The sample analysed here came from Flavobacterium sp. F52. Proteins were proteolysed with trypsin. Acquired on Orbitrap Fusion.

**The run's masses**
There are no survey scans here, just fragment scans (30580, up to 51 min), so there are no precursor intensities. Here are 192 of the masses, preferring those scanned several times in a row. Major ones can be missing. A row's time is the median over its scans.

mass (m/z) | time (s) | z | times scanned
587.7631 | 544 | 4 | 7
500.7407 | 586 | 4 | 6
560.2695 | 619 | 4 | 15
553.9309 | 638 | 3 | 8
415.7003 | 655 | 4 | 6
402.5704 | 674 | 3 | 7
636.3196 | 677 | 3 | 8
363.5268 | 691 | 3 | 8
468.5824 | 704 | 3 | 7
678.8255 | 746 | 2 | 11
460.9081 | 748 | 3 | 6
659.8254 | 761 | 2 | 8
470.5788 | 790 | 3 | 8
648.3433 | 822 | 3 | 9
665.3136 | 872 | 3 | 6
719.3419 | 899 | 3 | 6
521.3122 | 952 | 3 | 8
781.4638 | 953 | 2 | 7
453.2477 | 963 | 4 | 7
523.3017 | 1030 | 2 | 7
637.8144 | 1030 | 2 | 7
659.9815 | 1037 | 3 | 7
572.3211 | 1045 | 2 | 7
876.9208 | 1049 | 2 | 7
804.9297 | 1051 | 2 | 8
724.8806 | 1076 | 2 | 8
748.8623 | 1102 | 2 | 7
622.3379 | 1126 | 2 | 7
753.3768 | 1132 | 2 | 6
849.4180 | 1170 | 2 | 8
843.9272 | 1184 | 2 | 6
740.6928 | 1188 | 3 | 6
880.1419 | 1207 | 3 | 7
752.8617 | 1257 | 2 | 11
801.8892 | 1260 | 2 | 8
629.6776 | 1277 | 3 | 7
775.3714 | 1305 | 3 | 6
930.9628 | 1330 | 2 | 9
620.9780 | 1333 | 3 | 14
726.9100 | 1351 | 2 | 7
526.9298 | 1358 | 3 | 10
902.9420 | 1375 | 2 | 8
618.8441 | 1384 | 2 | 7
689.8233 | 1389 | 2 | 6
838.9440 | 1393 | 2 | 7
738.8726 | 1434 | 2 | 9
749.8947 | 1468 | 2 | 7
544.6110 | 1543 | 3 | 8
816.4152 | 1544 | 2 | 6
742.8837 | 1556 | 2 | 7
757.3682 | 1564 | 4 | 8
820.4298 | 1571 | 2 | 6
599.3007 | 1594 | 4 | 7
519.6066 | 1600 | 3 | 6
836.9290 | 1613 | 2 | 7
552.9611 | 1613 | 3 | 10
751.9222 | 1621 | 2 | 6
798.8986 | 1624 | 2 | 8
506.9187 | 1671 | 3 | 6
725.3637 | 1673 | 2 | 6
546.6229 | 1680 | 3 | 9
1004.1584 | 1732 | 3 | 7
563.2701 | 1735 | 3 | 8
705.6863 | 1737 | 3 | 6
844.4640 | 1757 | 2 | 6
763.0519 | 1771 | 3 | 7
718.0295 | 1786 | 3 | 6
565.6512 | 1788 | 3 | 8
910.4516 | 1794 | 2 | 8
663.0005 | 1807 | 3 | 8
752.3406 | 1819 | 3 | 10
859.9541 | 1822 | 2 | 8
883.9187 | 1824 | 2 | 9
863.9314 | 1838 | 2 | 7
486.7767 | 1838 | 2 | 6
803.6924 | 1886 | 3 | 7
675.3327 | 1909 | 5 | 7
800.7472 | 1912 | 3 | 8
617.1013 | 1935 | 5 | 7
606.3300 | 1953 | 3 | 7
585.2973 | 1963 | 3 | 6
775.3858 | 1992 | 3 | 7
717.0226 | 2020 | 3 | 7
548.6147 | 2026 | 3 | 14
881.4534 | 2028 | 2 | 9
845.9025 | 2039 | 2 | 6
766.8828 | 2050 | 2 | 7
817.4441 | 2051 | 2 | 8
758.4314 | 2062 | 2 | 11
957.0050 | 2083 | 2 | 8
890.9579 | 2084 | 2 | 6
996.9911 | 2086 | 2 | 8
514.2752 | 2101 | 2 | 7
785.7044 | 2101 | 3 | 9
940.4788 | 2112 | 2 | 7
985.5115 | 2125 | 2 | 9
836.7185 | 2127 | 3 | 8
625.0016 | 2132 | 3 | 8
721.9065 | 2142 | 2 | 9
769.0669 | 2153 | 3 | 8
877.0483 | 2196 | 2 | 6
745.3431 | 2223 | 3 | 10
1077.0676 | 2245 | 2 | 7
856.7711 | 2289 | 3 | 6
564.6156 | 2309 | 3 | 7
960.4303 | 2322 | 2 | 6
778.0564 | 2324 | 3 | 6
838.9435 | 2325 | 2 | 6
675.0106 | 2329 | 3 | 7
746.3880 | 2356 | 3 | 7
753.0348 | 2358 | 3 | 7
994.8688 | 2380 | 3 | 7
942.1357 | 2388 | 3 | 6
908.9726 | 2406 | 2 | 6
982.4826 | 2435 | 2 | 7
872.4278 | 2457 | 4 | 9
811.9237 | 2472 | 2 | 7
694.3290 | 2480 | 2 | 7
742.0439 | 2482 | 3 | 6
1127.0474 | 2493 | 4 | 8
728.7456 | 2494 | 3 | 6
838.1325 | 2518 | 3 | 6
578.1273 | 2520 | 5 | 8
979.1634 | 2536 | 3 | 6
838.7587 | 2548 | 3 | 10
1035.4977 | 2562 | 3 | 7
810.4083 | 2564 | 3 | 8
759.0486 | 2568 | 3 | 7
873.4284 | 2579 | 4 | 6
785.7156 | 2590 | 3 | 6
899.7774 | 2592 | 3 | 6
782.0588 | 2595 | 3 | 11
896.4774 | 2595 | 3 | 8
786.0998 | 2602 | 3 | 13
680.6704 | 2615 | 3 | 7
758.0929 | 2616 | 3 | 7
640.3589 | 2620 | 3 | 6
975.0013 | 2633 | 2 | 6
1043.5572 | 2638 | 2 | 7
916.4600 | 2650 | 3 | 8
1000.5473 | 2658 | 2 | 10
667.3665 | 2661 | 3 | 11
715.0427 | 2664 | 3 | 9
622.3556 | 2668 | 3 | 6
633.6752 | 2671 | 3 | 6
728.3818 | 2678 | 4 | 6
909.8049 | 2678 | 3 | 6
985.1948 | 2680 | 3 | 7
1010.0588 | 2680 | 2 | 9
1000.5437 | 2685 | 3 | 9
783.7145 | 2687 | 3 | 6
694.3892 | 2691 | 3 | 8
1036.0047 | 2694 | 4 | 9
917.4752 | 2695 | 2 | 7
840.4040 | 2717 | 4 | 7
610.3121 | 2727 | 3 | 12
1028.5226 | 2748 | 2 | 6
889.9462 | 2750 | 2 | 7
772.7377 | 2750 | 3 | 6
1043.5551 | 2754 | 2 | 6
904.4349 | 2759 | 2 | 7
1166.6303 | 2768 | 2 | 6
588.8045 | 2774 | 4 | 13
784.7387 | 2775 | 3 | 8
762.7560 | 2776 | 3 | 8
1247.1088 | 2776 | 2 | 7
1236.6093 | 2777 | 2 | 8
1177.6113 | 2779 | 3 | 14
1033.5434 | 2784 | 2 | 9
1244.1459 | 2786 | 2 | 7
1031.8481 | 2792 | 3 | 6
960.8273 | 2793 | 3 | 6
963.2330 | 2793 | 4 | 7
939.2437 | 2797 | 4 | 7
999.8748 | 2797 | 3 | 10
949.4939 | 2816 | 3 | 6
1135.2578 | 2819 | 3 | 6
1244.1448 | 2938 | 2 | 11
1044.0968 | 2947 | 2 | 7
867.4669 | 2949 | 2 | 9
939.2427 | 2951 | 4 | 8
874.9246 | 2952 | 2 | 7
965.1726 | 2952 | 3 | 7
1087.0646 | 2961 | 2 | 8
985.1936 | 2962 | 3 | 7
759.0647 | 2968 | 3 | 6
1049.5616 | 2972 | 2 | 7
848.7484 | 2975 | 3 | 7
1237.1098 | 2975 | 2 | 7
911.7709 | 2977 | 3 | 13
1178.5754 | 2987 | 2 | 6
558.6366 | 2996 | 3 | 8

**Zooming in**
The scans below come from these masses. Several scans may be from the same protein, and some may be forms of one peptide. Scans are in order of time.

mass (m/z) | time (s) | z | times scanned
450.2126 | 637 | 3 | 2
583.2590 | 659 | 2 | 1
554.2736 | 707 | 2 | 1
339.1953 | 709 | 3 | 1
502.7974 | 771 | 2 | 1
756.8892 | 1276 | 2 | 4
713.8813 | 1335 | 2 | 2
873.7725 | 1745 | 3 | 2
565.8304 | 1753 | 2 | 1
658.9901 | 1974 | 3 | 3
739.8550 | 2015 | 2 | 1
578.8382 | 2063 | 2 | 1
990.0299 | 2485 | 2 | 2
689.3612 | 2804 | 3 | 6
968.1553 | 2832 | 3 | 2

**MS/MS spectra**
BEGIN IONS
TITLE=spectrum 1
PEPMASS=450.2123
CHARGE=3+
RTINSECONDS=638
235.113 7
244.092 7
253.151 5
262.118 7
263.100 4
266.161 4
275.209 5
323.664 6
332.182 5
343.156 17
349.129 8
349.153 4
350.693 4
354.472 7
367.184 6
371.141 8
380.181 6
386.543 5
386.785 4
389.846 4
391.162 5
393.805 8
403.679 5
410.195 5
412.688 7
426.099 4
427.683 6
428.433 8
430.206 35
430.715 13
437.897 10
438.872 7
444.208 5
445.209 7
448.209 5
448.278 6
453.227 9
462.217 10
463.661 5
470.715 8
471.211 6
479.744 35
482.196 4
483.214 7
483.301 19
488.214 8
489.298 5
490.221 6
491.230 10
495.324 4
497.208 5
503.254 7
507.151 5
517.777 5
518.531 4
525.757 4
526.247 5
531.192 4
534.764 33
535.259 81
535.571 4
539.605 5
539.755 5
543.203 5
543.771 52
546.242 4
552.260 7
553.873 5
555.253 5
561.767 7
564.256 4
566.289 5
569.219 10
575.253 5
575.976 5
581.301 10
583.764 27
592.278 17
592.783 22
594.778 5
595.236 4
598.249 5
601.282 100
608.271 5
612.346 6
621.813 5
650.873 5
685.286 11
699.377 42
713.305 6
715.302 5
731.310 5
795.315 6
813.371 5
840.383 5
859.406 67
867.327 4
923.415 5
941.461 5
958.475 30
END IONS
Leading candidate: FDQVC[Carbamidomethyl]SEAHKK
Reliability: almost certain
Other candidates: none found
Fragment matches: 244.092 int DQ; 263.100 b2; 266.161 int HK; 275.209 y2; 391.162 b3; 430.206 y7++; 444.208 p-H2O+++; 479.744 y8++; 483.301 y4; 490.221 b4; 534.764 y9-H2O++; 535.259 y9-NH3++; 543.771 y9++; 592.278 y10-H2O++; 592.783 y10-H2O++ isotope; 601.282 y10++; 612.346 y5; 699.377 y6; 859.406 y7; 941.461 y8-NH3; 958.475 y8

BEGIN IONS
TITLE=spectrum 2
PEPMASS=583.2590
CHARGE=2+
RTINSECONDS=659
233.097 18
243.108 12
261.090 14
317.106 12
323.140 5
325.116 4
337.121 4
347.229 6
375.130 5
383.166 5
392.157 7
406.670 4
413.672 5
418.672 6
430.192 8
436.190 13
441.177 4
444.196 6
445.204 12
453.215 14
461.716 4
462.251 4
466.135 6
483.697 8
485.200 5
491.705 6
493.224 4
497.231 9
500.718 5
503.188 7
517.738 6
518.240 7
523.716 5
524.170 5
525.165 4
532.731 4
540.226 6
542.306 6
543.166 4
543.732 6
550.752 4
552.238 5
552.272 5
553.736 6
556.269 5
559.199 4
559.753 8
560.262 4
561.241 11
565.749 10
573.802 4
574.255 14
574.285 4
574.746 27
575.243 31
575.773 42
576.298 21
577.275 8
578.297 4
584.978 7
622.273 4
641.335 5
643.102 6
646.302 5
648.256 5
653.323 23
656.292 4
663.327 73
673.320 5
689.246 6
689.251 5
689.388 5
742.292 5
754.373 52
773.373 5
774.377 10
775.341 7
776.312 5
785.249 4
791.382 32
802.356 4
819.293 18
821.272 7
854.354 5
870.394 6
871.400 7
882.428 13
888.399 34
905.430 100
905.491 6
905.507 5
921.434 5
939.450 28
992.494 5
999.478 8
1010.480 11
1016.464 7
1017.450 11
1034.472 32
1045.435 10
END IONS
Leading candidate: MENQSNDISK
Reliability: almost certain
Other candidates: none found
Fragment matches: 233.097 a2; 243.108 int NQ; 261.090 b2; 317.106 int SND; 347.229 y3; 375.130 b3; 430.192 int SNDI; 453.215 y8++; 462.251 y4; 503.188 b4; 517.738 y9++; 518.240 y9++ isotope; 574.255 p-H2O++; 574.746 p-NH3++; 575.243 p-NH3++ isotope; 576.298 y5; 646.302 y6-NH3; 663.327 y6; 773.373 y7-H2O; 774.377 y7-NH3; 791.382 y7; 819.293 b7; 888.399 y8-NH3; 905.430 y8; 1016.464 y9-H2O; 1017.450 y9-NH3; 1034.472 y9

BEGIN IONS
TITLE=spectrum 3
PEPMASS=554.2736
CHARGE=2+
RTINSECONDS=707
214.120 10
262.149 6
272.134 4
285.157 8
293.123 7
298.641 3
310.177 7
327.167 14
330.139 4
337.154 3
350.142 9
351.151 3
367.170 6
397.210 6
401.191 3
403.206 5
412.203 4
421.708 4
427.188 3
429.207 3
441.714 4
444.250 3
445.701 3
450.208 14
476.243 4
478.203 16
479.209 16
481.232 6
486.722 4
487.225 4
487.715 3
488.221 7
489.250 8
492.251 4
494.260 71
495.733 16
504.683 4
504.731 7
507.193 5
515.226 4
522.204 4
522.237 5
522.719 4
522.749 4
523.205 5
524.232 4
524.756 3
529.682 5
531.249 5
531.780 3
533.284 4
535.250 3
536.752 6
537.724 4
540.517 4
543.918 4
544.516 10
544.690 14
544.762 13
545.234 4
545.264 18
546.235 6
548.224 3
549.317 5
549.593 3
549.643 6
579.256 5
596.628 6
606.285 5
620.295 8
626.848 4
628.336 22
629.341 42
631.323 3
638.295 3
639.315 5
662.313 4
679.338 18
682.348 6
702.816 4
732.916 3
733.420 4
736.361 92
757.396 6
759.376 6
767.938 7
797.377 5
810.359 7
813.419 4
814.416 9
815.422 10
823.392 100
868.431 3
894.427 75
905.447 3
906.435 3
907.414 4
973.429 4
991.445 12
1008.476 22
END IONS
Leading candidate: VNASGGQPSYK
Reliability: almost certain
Other candidates: none found
Fragment matches: 214.120 b2; 285.157 b3; 310.177 y2; 330.139 int NASG; 397.210 y3; 412.203 y8++; 429.207 b5; 476.243 y4-H2O; 494.260 y4; 495.733 y10-H2O++; 504.731 y10++; 545.264 p-H2O++; 662.313 y6-NH3; 679.338 y6; 736.361 y7; 823.392 y8; 894.427 y9; 991.445 y10-NH3; 1008.476 y10

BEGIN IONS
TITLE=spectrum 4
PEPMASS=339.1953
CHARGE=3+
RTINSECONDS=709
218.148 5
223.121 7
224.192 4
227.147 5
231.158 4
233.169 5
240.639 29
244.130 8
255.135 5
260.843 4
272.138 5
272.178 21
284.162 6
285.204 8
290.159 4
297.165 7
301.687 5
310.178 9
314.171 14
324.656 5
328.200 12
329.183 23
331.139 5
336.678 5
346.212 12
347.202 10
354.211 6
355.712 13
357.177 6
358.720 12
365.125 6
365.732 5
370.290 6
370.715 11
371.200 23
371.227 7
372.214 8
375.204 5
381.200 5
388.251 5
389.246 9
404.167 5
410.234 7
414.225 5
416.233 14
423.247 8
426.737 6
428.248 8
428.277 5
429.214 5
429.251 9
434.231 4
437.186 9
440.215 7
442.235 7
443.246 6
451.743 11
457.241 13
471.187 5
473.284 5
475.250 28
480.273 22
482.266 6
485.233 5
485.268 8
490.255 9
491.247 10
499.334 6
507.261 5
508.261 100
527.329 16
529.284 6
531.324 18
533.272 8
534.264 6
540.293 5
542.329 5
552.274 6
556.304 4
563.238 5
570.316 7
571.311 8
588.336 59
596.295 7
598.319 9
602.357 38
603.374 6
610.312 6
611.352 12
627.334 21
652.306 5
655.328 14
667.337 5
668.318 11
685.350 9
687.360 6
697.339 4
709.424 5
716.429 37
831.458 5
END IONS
Leading candidate: IADKIEQAK
Reliability: almost certain
Other candidates: none found
Fragment matches: 218.148 y2; 328.200 y3-H2O; 329.183 y3-NH3; 346.212 y3; 358.720 y6++; 371.227 int KIE; 410.234 b4-H2O; 416.233 y7++; 428.248 b4; 443.246 y8-NH3++; 451.743 y8++; 457.241 y4-H2O; 475.250 y4; 570.316 y5-H2O; 571.311 y5-NH3; 588.336 y5; 716.429 y6; 831.458 y7

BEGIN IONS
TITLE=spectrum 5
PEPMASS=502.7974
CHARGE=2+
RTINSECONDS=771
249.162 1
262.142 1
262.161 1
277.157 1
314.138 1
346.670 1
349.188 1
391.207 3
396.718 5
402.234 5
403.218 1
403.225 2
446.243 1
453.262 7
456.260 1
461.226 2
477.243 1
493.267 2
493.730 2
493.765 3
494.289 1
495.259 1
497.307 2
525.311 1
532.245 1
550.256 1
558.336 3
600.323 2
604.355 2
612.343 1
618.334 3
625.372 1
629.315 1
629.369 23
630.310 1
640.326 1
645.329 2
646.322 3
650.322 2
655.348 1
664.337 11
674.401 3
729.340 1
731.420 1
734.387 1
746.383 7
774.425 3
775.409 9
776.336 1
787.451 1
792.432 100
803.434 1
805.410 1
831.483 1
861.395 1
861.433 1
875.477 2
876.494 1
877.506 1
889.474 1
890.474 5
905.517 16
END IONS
Leading candidate: VIYARPSAK
Reliability: more likely than not
Other candidates: VLYARPSAK (less likely)
The sequence fits with Ile and with Leu.
Protein: Asparagine synthetase B (NU08_3385, A0A444VV85, Flavobacterium anhuiense)
Fragment matches (top candidate): 391.207 int YAR; 396.718 y7++; 402.234 y4; 453.262 y8++; 494.289 p-NH3++; 558.336 y5; 612.343 y6-NH3; 629.369 y6; 774.425 y7-H2O; 775.409 y7-NH3; 787.451 b7; 792.432 y7; 905.517 y8

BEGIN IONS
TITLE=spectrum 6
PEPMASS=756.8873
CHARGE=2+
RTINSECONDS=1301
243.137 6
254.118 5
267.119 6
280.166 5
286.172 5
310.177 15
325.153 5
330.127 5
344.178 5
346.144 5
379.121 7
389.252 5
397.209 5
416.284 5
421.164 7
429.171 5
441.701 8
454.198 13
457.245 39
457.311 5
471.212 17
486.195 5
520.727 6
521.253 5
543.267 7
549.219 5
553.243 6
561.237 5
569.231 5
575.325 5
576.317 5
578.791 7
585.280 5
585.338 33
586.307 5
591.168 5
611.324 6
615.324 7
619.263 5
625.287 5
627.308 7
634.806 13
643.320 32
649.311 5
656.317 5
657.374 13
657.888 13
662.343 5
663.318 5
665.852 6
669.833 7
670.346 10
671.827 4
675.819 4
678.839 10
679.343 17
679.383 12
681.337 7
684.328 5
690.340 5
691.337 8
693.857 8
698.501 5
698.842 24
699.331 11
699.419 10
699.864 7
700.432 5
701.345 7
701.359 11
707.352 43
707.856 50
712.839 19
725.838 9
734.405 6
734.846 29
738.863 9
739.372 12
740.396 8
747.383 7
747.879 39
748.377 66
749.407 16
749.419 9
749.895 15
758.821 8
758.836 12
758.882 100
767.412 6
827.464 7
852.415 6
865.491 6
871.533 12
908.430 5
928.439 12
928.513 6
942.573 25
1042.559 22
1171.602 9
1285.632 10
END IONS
Leading candidate: VGANENTEIKFYK
Reliability: almost certain
Other candidates: none found
Protein: Asparagine synthetase B (NU08_3385, A0A444VV85, Flavobacterium anhuiense)
Fragment matches: 310.177 y2; 325.153 b4-NH3; 389.252 int IKF; 429.171 int ANEN; 454.198 b5-NH3; 457.245 y3; 471.212 b5; 585.338 y4; 586.307 y9++; 634.806 y10-NH3++; 643.320 y10++; 669.833 y11-H2O++; 678.839 y11++; 698.842 y12-NH3++; 707.352 y12++; 707.856 y12++ isotope; 747.879 p-H2O++; 748.377 p-NH3++; 827.464 y6; 928.439 b9; 928.513 y7; 1042.559 y8; 1171.602 y9; 1285.632 y10

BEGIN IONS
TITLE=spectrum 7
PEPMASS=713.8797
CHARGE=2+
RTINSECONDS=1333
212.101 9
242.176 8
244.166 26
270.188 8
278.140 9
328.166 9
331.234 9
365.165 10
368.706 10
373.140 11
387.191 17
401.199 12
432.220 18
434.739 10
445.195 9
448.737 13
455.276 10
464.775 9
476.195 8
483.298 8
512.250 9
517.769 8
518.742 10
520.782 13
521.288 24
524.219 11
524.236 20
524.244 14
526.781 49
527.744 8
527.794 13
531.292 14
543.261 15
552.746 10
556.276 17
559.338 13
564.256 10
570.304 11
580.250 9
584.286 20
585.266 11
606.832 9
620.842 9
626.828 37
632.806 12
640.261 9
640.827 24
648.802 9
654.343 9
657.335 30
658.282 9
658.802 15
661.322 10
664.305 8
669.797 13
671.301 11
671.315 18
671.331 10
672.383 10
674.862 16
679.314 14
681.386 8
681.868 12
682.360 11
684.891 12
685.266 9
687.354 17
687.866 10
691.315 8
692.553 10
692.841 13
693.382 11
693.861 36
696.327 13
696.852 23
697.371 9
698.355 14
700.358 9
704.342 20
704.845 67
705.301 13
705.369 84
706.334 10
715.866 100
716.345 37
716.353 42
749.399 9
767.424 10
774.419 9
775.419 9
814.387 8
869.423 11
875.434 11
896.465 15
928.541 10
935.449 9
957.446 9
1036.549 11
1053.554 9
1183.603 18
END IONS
Leading candidate: RFNHVIEVGMPK
Reliability: almost certain
Other candidates: none found
Fragment matches: 244.166 y2; 432.220 y4; 448.737 b7++; 526.781 b9++; 531.292 y5; 626.828 y11-H2O++; 640.827 b11++; 654.343 b5; 705.369 p-NH3++; 767.424 b6; 896.465 b7; 1183.603 b10

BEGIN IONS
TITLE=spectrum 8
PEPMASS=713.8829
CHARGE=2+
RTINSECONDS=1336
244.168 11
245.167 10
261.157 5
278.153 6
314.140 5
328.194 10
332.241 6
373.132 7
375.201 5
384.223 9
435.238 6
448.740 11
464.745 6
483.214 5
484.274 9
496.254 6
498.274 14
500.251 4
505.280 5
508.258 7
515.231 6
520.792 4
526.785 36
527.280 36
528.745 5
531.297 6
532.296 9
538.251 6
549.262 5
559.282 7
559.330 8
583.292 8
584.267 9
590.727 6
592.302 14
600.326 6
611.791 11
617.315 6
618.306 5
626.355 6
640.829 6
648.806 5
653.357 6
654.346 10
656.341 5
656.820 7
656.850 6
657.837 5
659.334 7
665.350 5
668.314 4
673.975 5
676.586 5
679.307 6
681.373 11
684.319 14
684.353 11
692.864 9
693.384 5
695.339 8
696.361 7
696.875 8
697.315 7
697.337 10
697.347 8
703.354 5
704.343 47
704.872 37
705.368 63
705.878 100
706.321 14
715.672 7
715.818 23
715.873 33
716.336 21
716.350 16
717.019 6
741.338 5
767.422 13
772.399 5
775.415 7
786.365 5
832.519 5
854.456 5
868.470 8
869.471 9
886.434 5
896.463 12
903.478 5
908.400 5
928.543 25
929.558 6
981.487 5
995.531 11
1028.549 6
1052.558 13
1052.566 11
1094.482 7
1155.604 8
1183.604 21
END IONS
Same precursor as scan 7 and at about the same time. Recurring here: scan 7's b6, b7, b7++, b9++, b10, b11++, y2 and y5.
Leading candidate: RFNHVIEVGMPK
Reliability: almost certain
Other candidates: none found
Fragment matches: 244.168 y2; 375.201 y3; 384.223 b6++; 448.740 b7++; 498.274 b8++; 505.280 y9++; 526.785 b9++; 531.297 y5; 538.251 b4-NH3; 583.292 b10-H2O++; 592.302 b10++; 626.355 a5; 640.829 b11++; 654.346 b5; 704.872 p-H2O++; 705.368 p-NH3++; 767.422 b6; 896.463 b7; 995.531 b8; 1052.566 b9; 1155.604 a10; 1183.604 b10

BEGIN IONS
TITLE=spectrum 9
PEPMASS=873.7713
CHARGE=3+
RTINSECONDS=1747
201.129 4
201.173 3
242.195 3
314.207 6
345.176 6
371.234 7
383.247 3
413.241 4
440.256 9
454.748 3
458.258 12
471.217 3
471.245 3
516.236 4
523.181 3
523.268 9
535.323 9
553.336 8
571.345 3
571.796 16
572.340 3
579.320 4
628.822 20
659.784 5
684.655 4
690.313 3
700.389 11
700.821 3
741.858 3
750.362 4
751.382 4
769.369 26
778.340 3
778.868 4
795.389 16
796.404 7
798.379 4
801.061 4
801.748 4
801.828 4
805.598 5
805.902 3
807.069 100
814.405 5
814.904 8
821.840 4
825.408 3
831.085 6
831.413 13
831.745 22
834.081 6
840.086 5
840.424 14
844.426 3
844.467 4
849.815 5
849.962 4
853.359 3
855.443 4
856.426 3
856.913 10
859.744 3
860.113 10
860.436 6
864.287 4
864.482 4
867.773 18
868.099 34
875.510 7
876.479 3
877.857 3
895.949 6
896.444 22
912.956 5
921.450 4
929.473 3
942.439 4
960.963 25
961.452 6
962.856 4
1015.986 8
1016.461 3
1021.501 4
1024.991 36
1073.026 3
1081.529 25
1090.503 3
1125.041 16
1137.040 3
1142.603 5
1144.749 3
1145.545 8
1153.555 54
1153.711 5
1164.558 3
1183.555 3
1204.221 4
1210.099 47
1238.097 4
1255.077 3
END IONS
Leading candidate: TVIGSIEEYKQDNPHLTDRFEK
Reliability: almost certain
Other candidates: none found
Fragment matches: 314.207 b3; 371.234 b4; 440.256 b5-H2O; 454.748 y7++; 458.258 b5; 523.268 y8++; 553.336 b6-H2O; 571.345 b6; 571.796 y9++; 579.320 y4; 628.822 y10++; 700.389 b7; 741.858 y12-NH3++; 750.362 y12++; 769.369 y19+++; 778.868 b14-H2O++; 795.389 y6; 805.902 y13-NH3++; 807.069 y20+++; 814.405 y13++; 814.904 y13++ isotope; 840.086 y21+++; 840.424 y21+++ isotope; 856.426 b15++; 867.773 p-H2O+++; 868.099 p-NH3+++; 895.949 y14++; 912.956 b16++; 1015.986 y16-H2O++; 1016.461 y16-NH3++; 1024.991 y16++; 1073.026 y17-NH3++; 1081.529 y17++; 1125.041 y18++; 1142.603 y9; 1153.555 y19++; 1210.099 y20++

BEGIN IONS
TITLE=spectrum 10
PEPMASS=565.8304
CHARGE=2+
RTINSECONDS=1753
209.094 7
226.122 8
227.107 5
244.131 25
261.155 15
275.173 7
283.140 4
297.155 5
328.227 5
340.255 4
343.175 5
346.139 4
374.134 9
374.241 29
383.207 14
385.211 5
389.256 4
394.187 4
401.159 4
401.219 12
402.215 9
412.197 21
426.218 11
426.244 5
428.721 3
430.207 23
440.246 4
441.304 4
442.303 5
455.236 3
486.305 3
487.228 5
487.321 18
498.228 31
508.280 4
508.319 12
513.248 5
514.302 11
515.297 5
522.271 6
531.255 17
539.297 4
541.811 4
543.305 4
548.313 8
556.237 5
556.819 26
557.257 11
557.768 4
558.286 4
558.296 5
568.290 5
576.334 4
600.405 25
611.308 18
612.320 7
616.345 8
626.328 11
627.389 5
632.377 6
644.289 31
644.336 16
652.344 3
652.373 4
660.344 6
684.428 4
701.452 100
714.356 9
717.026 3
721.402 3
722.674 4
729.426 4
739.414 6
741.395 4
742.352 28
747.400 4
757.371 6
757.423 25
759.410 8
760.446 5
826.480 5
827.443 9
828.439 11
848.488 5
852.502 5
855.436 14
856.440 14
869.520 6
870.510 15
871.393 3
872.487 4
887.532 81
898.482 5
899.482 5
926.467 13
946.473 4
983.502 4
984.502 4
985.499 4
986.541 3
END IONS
Leading candidate: DKWTIIINK
Reliability: almost certain
Other candidates: none found
Protein: Asparagine synthetase B (NU08_3385, A0A444VV85, Flavobacterium anhuiense)
Fragment matches: 226.122 b2-H2O; 244.131 b2; 261.155 y2; 374.241 y3; 383.207 int WTI-H2O; 401.219 int WTI; 402.215 a3; 412.197 b3-H2O; 430.207 b3; 441.304 int TIII; 487.321 y4; 508.319 y8++; 513.248 b4-H2O; 514.302 int WTII; 531.255 b4; 556.819 p-H2O++; 600.405 y5; 616.345 a5; 626.328 b5-H2O; 644.336 b5; 684.428 y6-NH3; 701.452 y6; 729.426 a6; 739.414 b6-H2O; 757.423 b6; 852.502 b7-H2O; 869.520 y7-H2O; 870.510 b7; 887.532 y7

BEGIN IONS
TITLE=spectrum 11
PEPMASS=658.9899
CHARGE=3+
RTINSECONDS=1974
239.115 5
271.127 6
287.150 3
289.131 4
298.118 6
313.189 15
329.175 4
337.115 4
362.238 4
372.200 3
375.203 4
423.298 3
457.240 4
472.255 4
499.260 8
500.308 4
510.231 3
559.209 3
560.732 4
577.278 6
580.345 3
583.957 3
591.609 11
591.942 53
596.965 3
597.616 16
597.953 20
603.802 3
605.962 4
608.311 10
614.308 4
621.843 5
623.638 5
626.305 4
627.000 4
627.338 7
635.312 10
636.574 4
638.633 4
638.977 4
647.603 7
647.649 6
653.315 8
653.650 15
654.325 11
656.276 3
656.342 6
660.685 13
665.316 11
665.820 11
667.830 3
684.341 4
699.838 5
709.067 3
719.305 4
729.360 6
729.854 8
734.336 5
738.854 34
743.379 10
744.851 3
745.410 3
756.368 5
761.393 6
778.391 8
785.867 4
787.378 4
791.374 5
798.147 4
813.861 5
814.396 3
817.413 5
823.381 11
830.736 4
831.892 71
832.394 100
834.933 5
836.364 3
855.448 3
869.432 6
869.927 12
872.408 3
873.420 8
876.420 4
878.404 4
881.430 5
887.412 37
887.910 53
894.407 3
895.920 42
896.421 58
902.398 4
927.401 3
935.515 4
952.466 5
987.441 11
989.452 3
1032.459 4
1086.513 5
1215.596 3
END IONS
Leading candidate: ALQWFDKVDESYMSKK
Reliability: almost certain
Other candidates: none found
Fragment matches: 313.189 b3; 362.238 y3; 499.260 b4; 577.278 int WFDK; 597.616 y14+++; 597.953 y14+++ isotope; 635.312 y15+++; 653.315 p-NH3+++; 653.650 p-NH3+++ isotope; 656.342 y5; 665.316 y11++; 665.820 y11++ isotope; 729.854 y12-H2O++; 738.854 y12++; 743.379 y6; 823.381 y13-NH3++; 831.892 y13++; 832.394 y13++ isotope; 872.408 y7; 887.412 y14-NH3++; 887.910 y14-NH3++ isotope; 895.920 y14++; 896.421 y14++ isotope; 952.466 y15++; 987.441 y8; 1086.513 y9

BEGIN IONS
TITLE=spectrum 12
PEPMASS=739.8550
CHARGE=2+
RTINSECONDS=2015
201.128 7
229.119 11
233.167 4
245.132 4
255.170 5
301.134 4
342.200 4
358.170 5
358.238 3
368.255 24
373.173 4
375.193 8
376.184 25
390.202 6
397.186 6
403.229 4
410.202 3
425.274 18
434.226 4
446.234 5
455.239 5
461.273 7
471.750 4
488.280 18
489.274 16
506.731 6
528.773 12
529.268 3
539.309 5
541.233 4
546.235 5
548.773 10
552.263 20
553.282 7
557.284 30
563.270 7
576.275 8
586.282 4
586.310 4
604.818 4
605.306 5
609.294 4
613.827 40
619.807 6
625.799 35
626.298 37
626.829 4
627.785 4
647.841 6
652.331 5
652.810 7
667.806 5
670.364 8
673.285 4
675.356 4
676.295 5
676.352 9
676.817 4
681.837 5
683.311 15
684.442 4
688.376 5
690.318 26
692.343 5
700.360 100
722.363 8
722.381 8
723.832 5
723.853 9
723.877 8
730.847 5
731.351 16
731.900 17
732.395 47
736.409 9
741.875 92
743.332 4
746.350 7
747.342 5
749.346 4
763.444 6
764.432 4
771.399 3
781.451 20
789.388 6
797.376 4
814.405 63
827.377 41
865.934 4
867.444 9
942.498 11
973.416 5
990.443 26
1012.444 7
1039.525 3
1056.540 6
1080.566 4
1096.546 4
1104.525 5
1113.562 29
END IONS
Leading candidate: LDFLYHNWNEK
Reliability: almost certain
Other candidates: none found
Fragment matches: 229.119 b2; 358.170 b3-H2O; 373.173 y3-NH3; 376.184 b3; 390.202 y3; 461.273 a4; 489.274 b4; 552.263 y8++; 576.275 y4; 625.799 y9++; 626.298 y9++ isotope; 652.331 b5; 673.285 y5-NH3; 683.311 y10++; 690.318 y5; 730.847 p-H2O++; 731.351 p-NH3++; 789.388 b6; 827.377 y6; 973.416 y7-NH3; 990.443 y7

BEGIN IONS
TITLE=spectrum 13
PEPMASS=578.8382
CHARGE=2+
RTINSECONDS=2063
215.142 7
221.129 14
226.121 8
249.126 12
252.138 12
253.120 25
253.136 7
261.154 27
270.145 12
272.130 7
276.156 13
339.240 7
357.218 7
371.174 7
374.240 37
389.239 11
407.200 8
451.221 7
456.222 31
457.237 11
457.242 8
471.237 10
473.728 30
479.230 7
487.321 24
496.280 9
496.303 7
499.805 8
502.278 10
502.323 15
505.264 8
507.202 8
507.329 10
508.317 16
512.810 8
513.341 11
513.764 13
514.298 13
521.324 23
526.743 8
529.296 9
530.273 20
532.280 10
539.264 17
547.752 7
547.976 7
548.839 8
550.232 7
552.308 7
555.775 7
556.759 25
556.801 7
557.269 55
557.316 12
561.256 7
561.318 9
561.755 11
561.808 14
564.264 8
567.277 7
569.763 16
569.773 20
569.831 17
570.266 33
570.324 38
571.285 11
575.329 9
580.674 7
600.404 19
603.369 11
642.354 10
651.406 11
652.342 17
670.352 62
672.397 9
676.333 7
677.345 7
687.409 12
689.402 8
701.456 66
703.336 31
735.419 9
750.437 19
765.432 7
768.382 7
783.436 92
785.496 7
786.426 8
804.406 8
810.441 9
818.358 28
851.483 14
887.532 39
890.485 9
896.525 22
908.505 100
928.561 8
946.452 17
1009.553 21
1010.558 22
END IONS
Compared with scan 10, the neutral mass is about 26.02 Da heavier. The peaks in common include scan 10's y2, y3, y4, y5, y6, y7 and y8++. Shifted by that mass: that scan's b2 to 270.145, b3 to 456.222, b4 to 557.269, b5 to 670.352, b6 to 783.436.
Leading candidate: [Delta:H(2)C(2)]-DKWTIIINK
Reliability: highly likely
Other candidates: none found
Protein: Asparagine synthetase B (NU08_3385, A0A444VV85, Flavobacterium anhuiense)
Fragment matches: 253.120 b2-NH3; 261.154 y2; 270.145 b2; 374.240 y3; 456.222 b3; 487.321 y4; 499.805 y8-NH3++; 508.317 y8++; 514.298 int WTII; 539.264 b4-H2O; 557.269 b4; 569.831 p-H2O++; 570.324 p-NH3++; 600.404 y5; 642.354 a5; 652.342 b5-H2O; 670.352 b5; 701.456 y6; 765.432 b6-H2O; 783.436 b6; 887.532 y7; 896.525 b7; 1010.558 b8

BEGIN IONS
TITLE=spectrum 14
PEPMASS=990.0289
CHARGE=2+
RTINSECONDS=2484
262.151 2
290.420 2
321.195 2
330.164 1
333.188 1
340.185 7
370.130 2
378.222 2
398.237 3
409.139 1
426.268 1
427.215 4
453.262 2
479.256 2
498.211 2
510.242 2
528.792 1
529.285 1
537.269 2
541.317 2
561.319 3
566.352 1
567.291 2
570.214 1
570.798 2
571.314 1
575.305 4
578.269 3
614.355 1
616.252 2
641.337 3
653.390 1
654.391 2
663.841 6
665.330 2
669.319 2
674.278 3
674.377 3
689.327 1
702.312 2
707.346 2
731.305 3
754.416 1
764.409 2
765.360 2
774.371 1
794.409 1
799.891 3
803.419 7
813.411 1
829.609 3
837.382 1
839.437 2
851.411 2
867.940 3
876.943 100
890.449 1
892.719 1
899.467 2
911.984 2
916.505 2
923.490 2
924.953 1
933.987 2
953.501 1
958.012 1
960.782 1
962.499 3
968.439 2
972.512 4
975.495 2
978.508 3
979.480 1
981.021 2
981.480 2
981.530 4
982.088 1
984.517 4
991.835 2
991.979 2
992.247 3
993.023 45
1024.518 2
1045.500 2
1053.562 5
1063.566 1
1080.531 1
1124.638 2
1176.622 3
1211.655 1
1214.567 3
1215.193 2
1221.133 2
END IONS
Leading candidate: IIPELSWSHLEVLEASR
Reliability: almost certain
Other candidates: none found
Fragment matches: 262.151 y2; 330.164 int ELS; 333.188 y3; 340.185 int IPE; 427.215 int PELS; 453.262 b4; 479.256 int HLEV; 566.352 b5; 570.798 y10++; 575.305 y5; 653.390 b6; 663.841 y11++; 674.377 y6; 707.346 y12++; 803.419 y7; 867.940 y15-H2O++; 876.943 y15++; 899.467 y8-NH3; 916.505 y8; 981.021 p-H2O++; 981.530 p-NH3++; 1053.562 y9; 1063.566 b9; 1176.622 b10

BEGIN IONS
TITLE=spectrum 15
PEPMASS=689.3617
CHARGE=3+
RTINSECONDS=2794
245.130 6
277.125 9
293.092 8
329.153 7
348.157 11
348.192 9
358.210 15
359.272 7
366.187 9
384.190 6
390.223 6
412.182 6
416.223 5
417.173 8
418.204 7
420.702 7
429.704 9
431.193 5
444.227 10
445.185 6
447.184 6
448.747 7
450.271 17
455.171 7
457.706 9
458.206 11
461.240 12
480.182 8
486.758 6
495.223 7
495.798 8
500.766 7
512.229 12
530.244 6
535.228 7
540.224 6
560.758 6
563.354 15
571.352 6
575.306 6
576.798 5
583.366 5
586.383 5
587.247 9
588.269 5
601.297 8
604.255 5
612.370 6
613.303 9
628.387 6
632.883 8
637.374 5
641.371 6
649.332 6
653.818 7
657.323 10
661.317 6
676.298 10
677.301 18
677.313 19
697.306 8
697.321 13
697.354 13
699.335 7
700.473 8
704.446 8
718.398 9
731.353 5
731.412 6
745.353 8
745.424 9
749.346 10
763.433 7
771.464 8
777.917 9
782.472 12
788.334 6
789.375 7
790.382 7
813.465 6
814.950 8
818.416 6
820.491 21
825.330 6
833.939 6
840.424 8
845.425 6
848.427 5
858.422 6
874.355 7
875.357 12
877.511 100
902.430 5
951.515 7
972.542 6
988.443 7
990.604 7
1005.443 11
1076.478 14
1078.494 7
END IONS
Leading candidate: GAAEFEAISEALGGSLIFVGK
Reliability: highly likely
Other candidates: none found
Fragment matches: 348.157 int AEF; 450.271 y4; 458.206 b5-H2O; 461.240 int FEAI; 495.798 y10++; 563.354 y5; 587.247 b6-H2O; 676.298 b7; 731.412 y15++; 789.375 b8; 790.382 b8 isotope; 820.491 y8; 877.511 y9; 990.604 y10; 1005.443 b10; 1076.478 b11

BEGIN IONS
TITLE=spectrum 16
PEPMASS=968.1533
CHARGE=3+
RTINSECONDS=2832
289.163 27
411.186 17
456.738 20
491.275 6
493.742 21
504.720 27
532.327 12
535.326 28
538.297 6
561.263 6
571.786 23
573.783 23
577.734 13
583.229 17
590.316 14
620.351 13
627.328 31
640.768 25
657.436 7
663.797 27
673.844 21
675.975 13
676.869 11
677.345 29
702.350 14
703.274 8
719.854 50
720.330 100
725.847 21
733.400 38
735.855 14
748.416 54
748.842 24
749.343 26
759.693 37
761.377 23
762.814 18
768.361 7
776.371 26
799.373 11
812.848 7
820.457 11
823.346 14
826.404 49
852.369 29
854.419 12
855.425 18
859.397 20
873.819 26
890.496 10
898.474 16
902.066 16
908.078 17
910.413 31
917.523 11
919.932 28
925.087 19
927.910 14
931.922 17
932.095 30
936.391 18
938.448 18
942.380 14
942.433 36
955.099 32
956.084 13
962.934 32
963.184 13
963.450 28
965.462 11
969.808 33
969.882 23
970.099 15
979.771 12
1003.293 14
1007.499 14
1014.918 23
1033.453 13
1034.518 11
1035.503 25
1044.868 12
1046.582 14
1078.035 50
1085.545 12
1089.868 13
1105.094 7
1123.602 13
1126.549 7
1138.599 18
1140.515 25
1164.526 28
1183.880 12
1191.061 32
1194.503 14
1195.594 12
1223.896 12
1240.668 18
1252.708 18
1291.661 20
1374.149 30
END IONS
Leading candidate: NVNNDYTNLYNIIVGGFTAAPLYDIK
Reliability: about even
Other candidates: none found
Fragment matches: 538.297 y4; 703.274 b6-NH3; 748.416 y6; 890.496 y8; 1138.599 y10; 1194.503 b10-NH3

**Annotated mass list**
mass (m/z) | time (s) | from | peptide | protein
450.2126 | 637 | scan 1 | FDQVC[Carbamidomethyl]SEAHKK | -
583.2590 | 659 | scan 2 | MENQSNDISK | -
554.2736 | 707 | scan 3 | VNASGGQPSYK | -
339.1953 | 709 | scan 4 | IADKIEQAK | -
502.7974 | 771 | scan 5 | VIYARPSAK (I or L uncertain) | Asparagine synthetase B (A0A444VV85)
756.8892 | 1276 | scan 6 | VGANENTEIKFYK | Asparagine synthetase B (A0A444VV85)
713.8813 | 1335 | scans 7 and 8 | RFNHVIEVGMPK | -
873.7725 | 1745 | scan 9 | TVIGSIEEYKQDNPHLTDRFEK | -
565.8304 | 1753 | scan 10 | DKWTIIINK | Asparagine synthetase B (A0A444VV85)
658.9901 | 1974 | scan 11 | ALQWFDKVDESYMSKK | -
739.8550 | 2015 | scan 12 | LDFLYHNWNEK | -
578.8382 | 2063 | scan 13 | [Delta:H(2)C(2)]-DKWTIIINK | Asparagine synthetase B (A0A444VV85)
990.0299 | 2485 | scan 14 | IIPELSWSHLEVLEASR | -
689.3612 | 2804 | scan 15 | GAAEFEAISEALGGSLIFVGK | -
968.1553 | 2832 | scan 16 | NVNNDYTNLYNIIVGGFTAAPLYDIK (uncertain) | -

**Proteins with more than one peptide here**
- Scans 5, 6, 10 and 13: 3 peptides of Asparagine synthetase B (NU08_3385, A0A444VV85, Flavobacterium anhuiense). These scans cover residues 57-65, 82-94 and 117-125 of its 187 residues.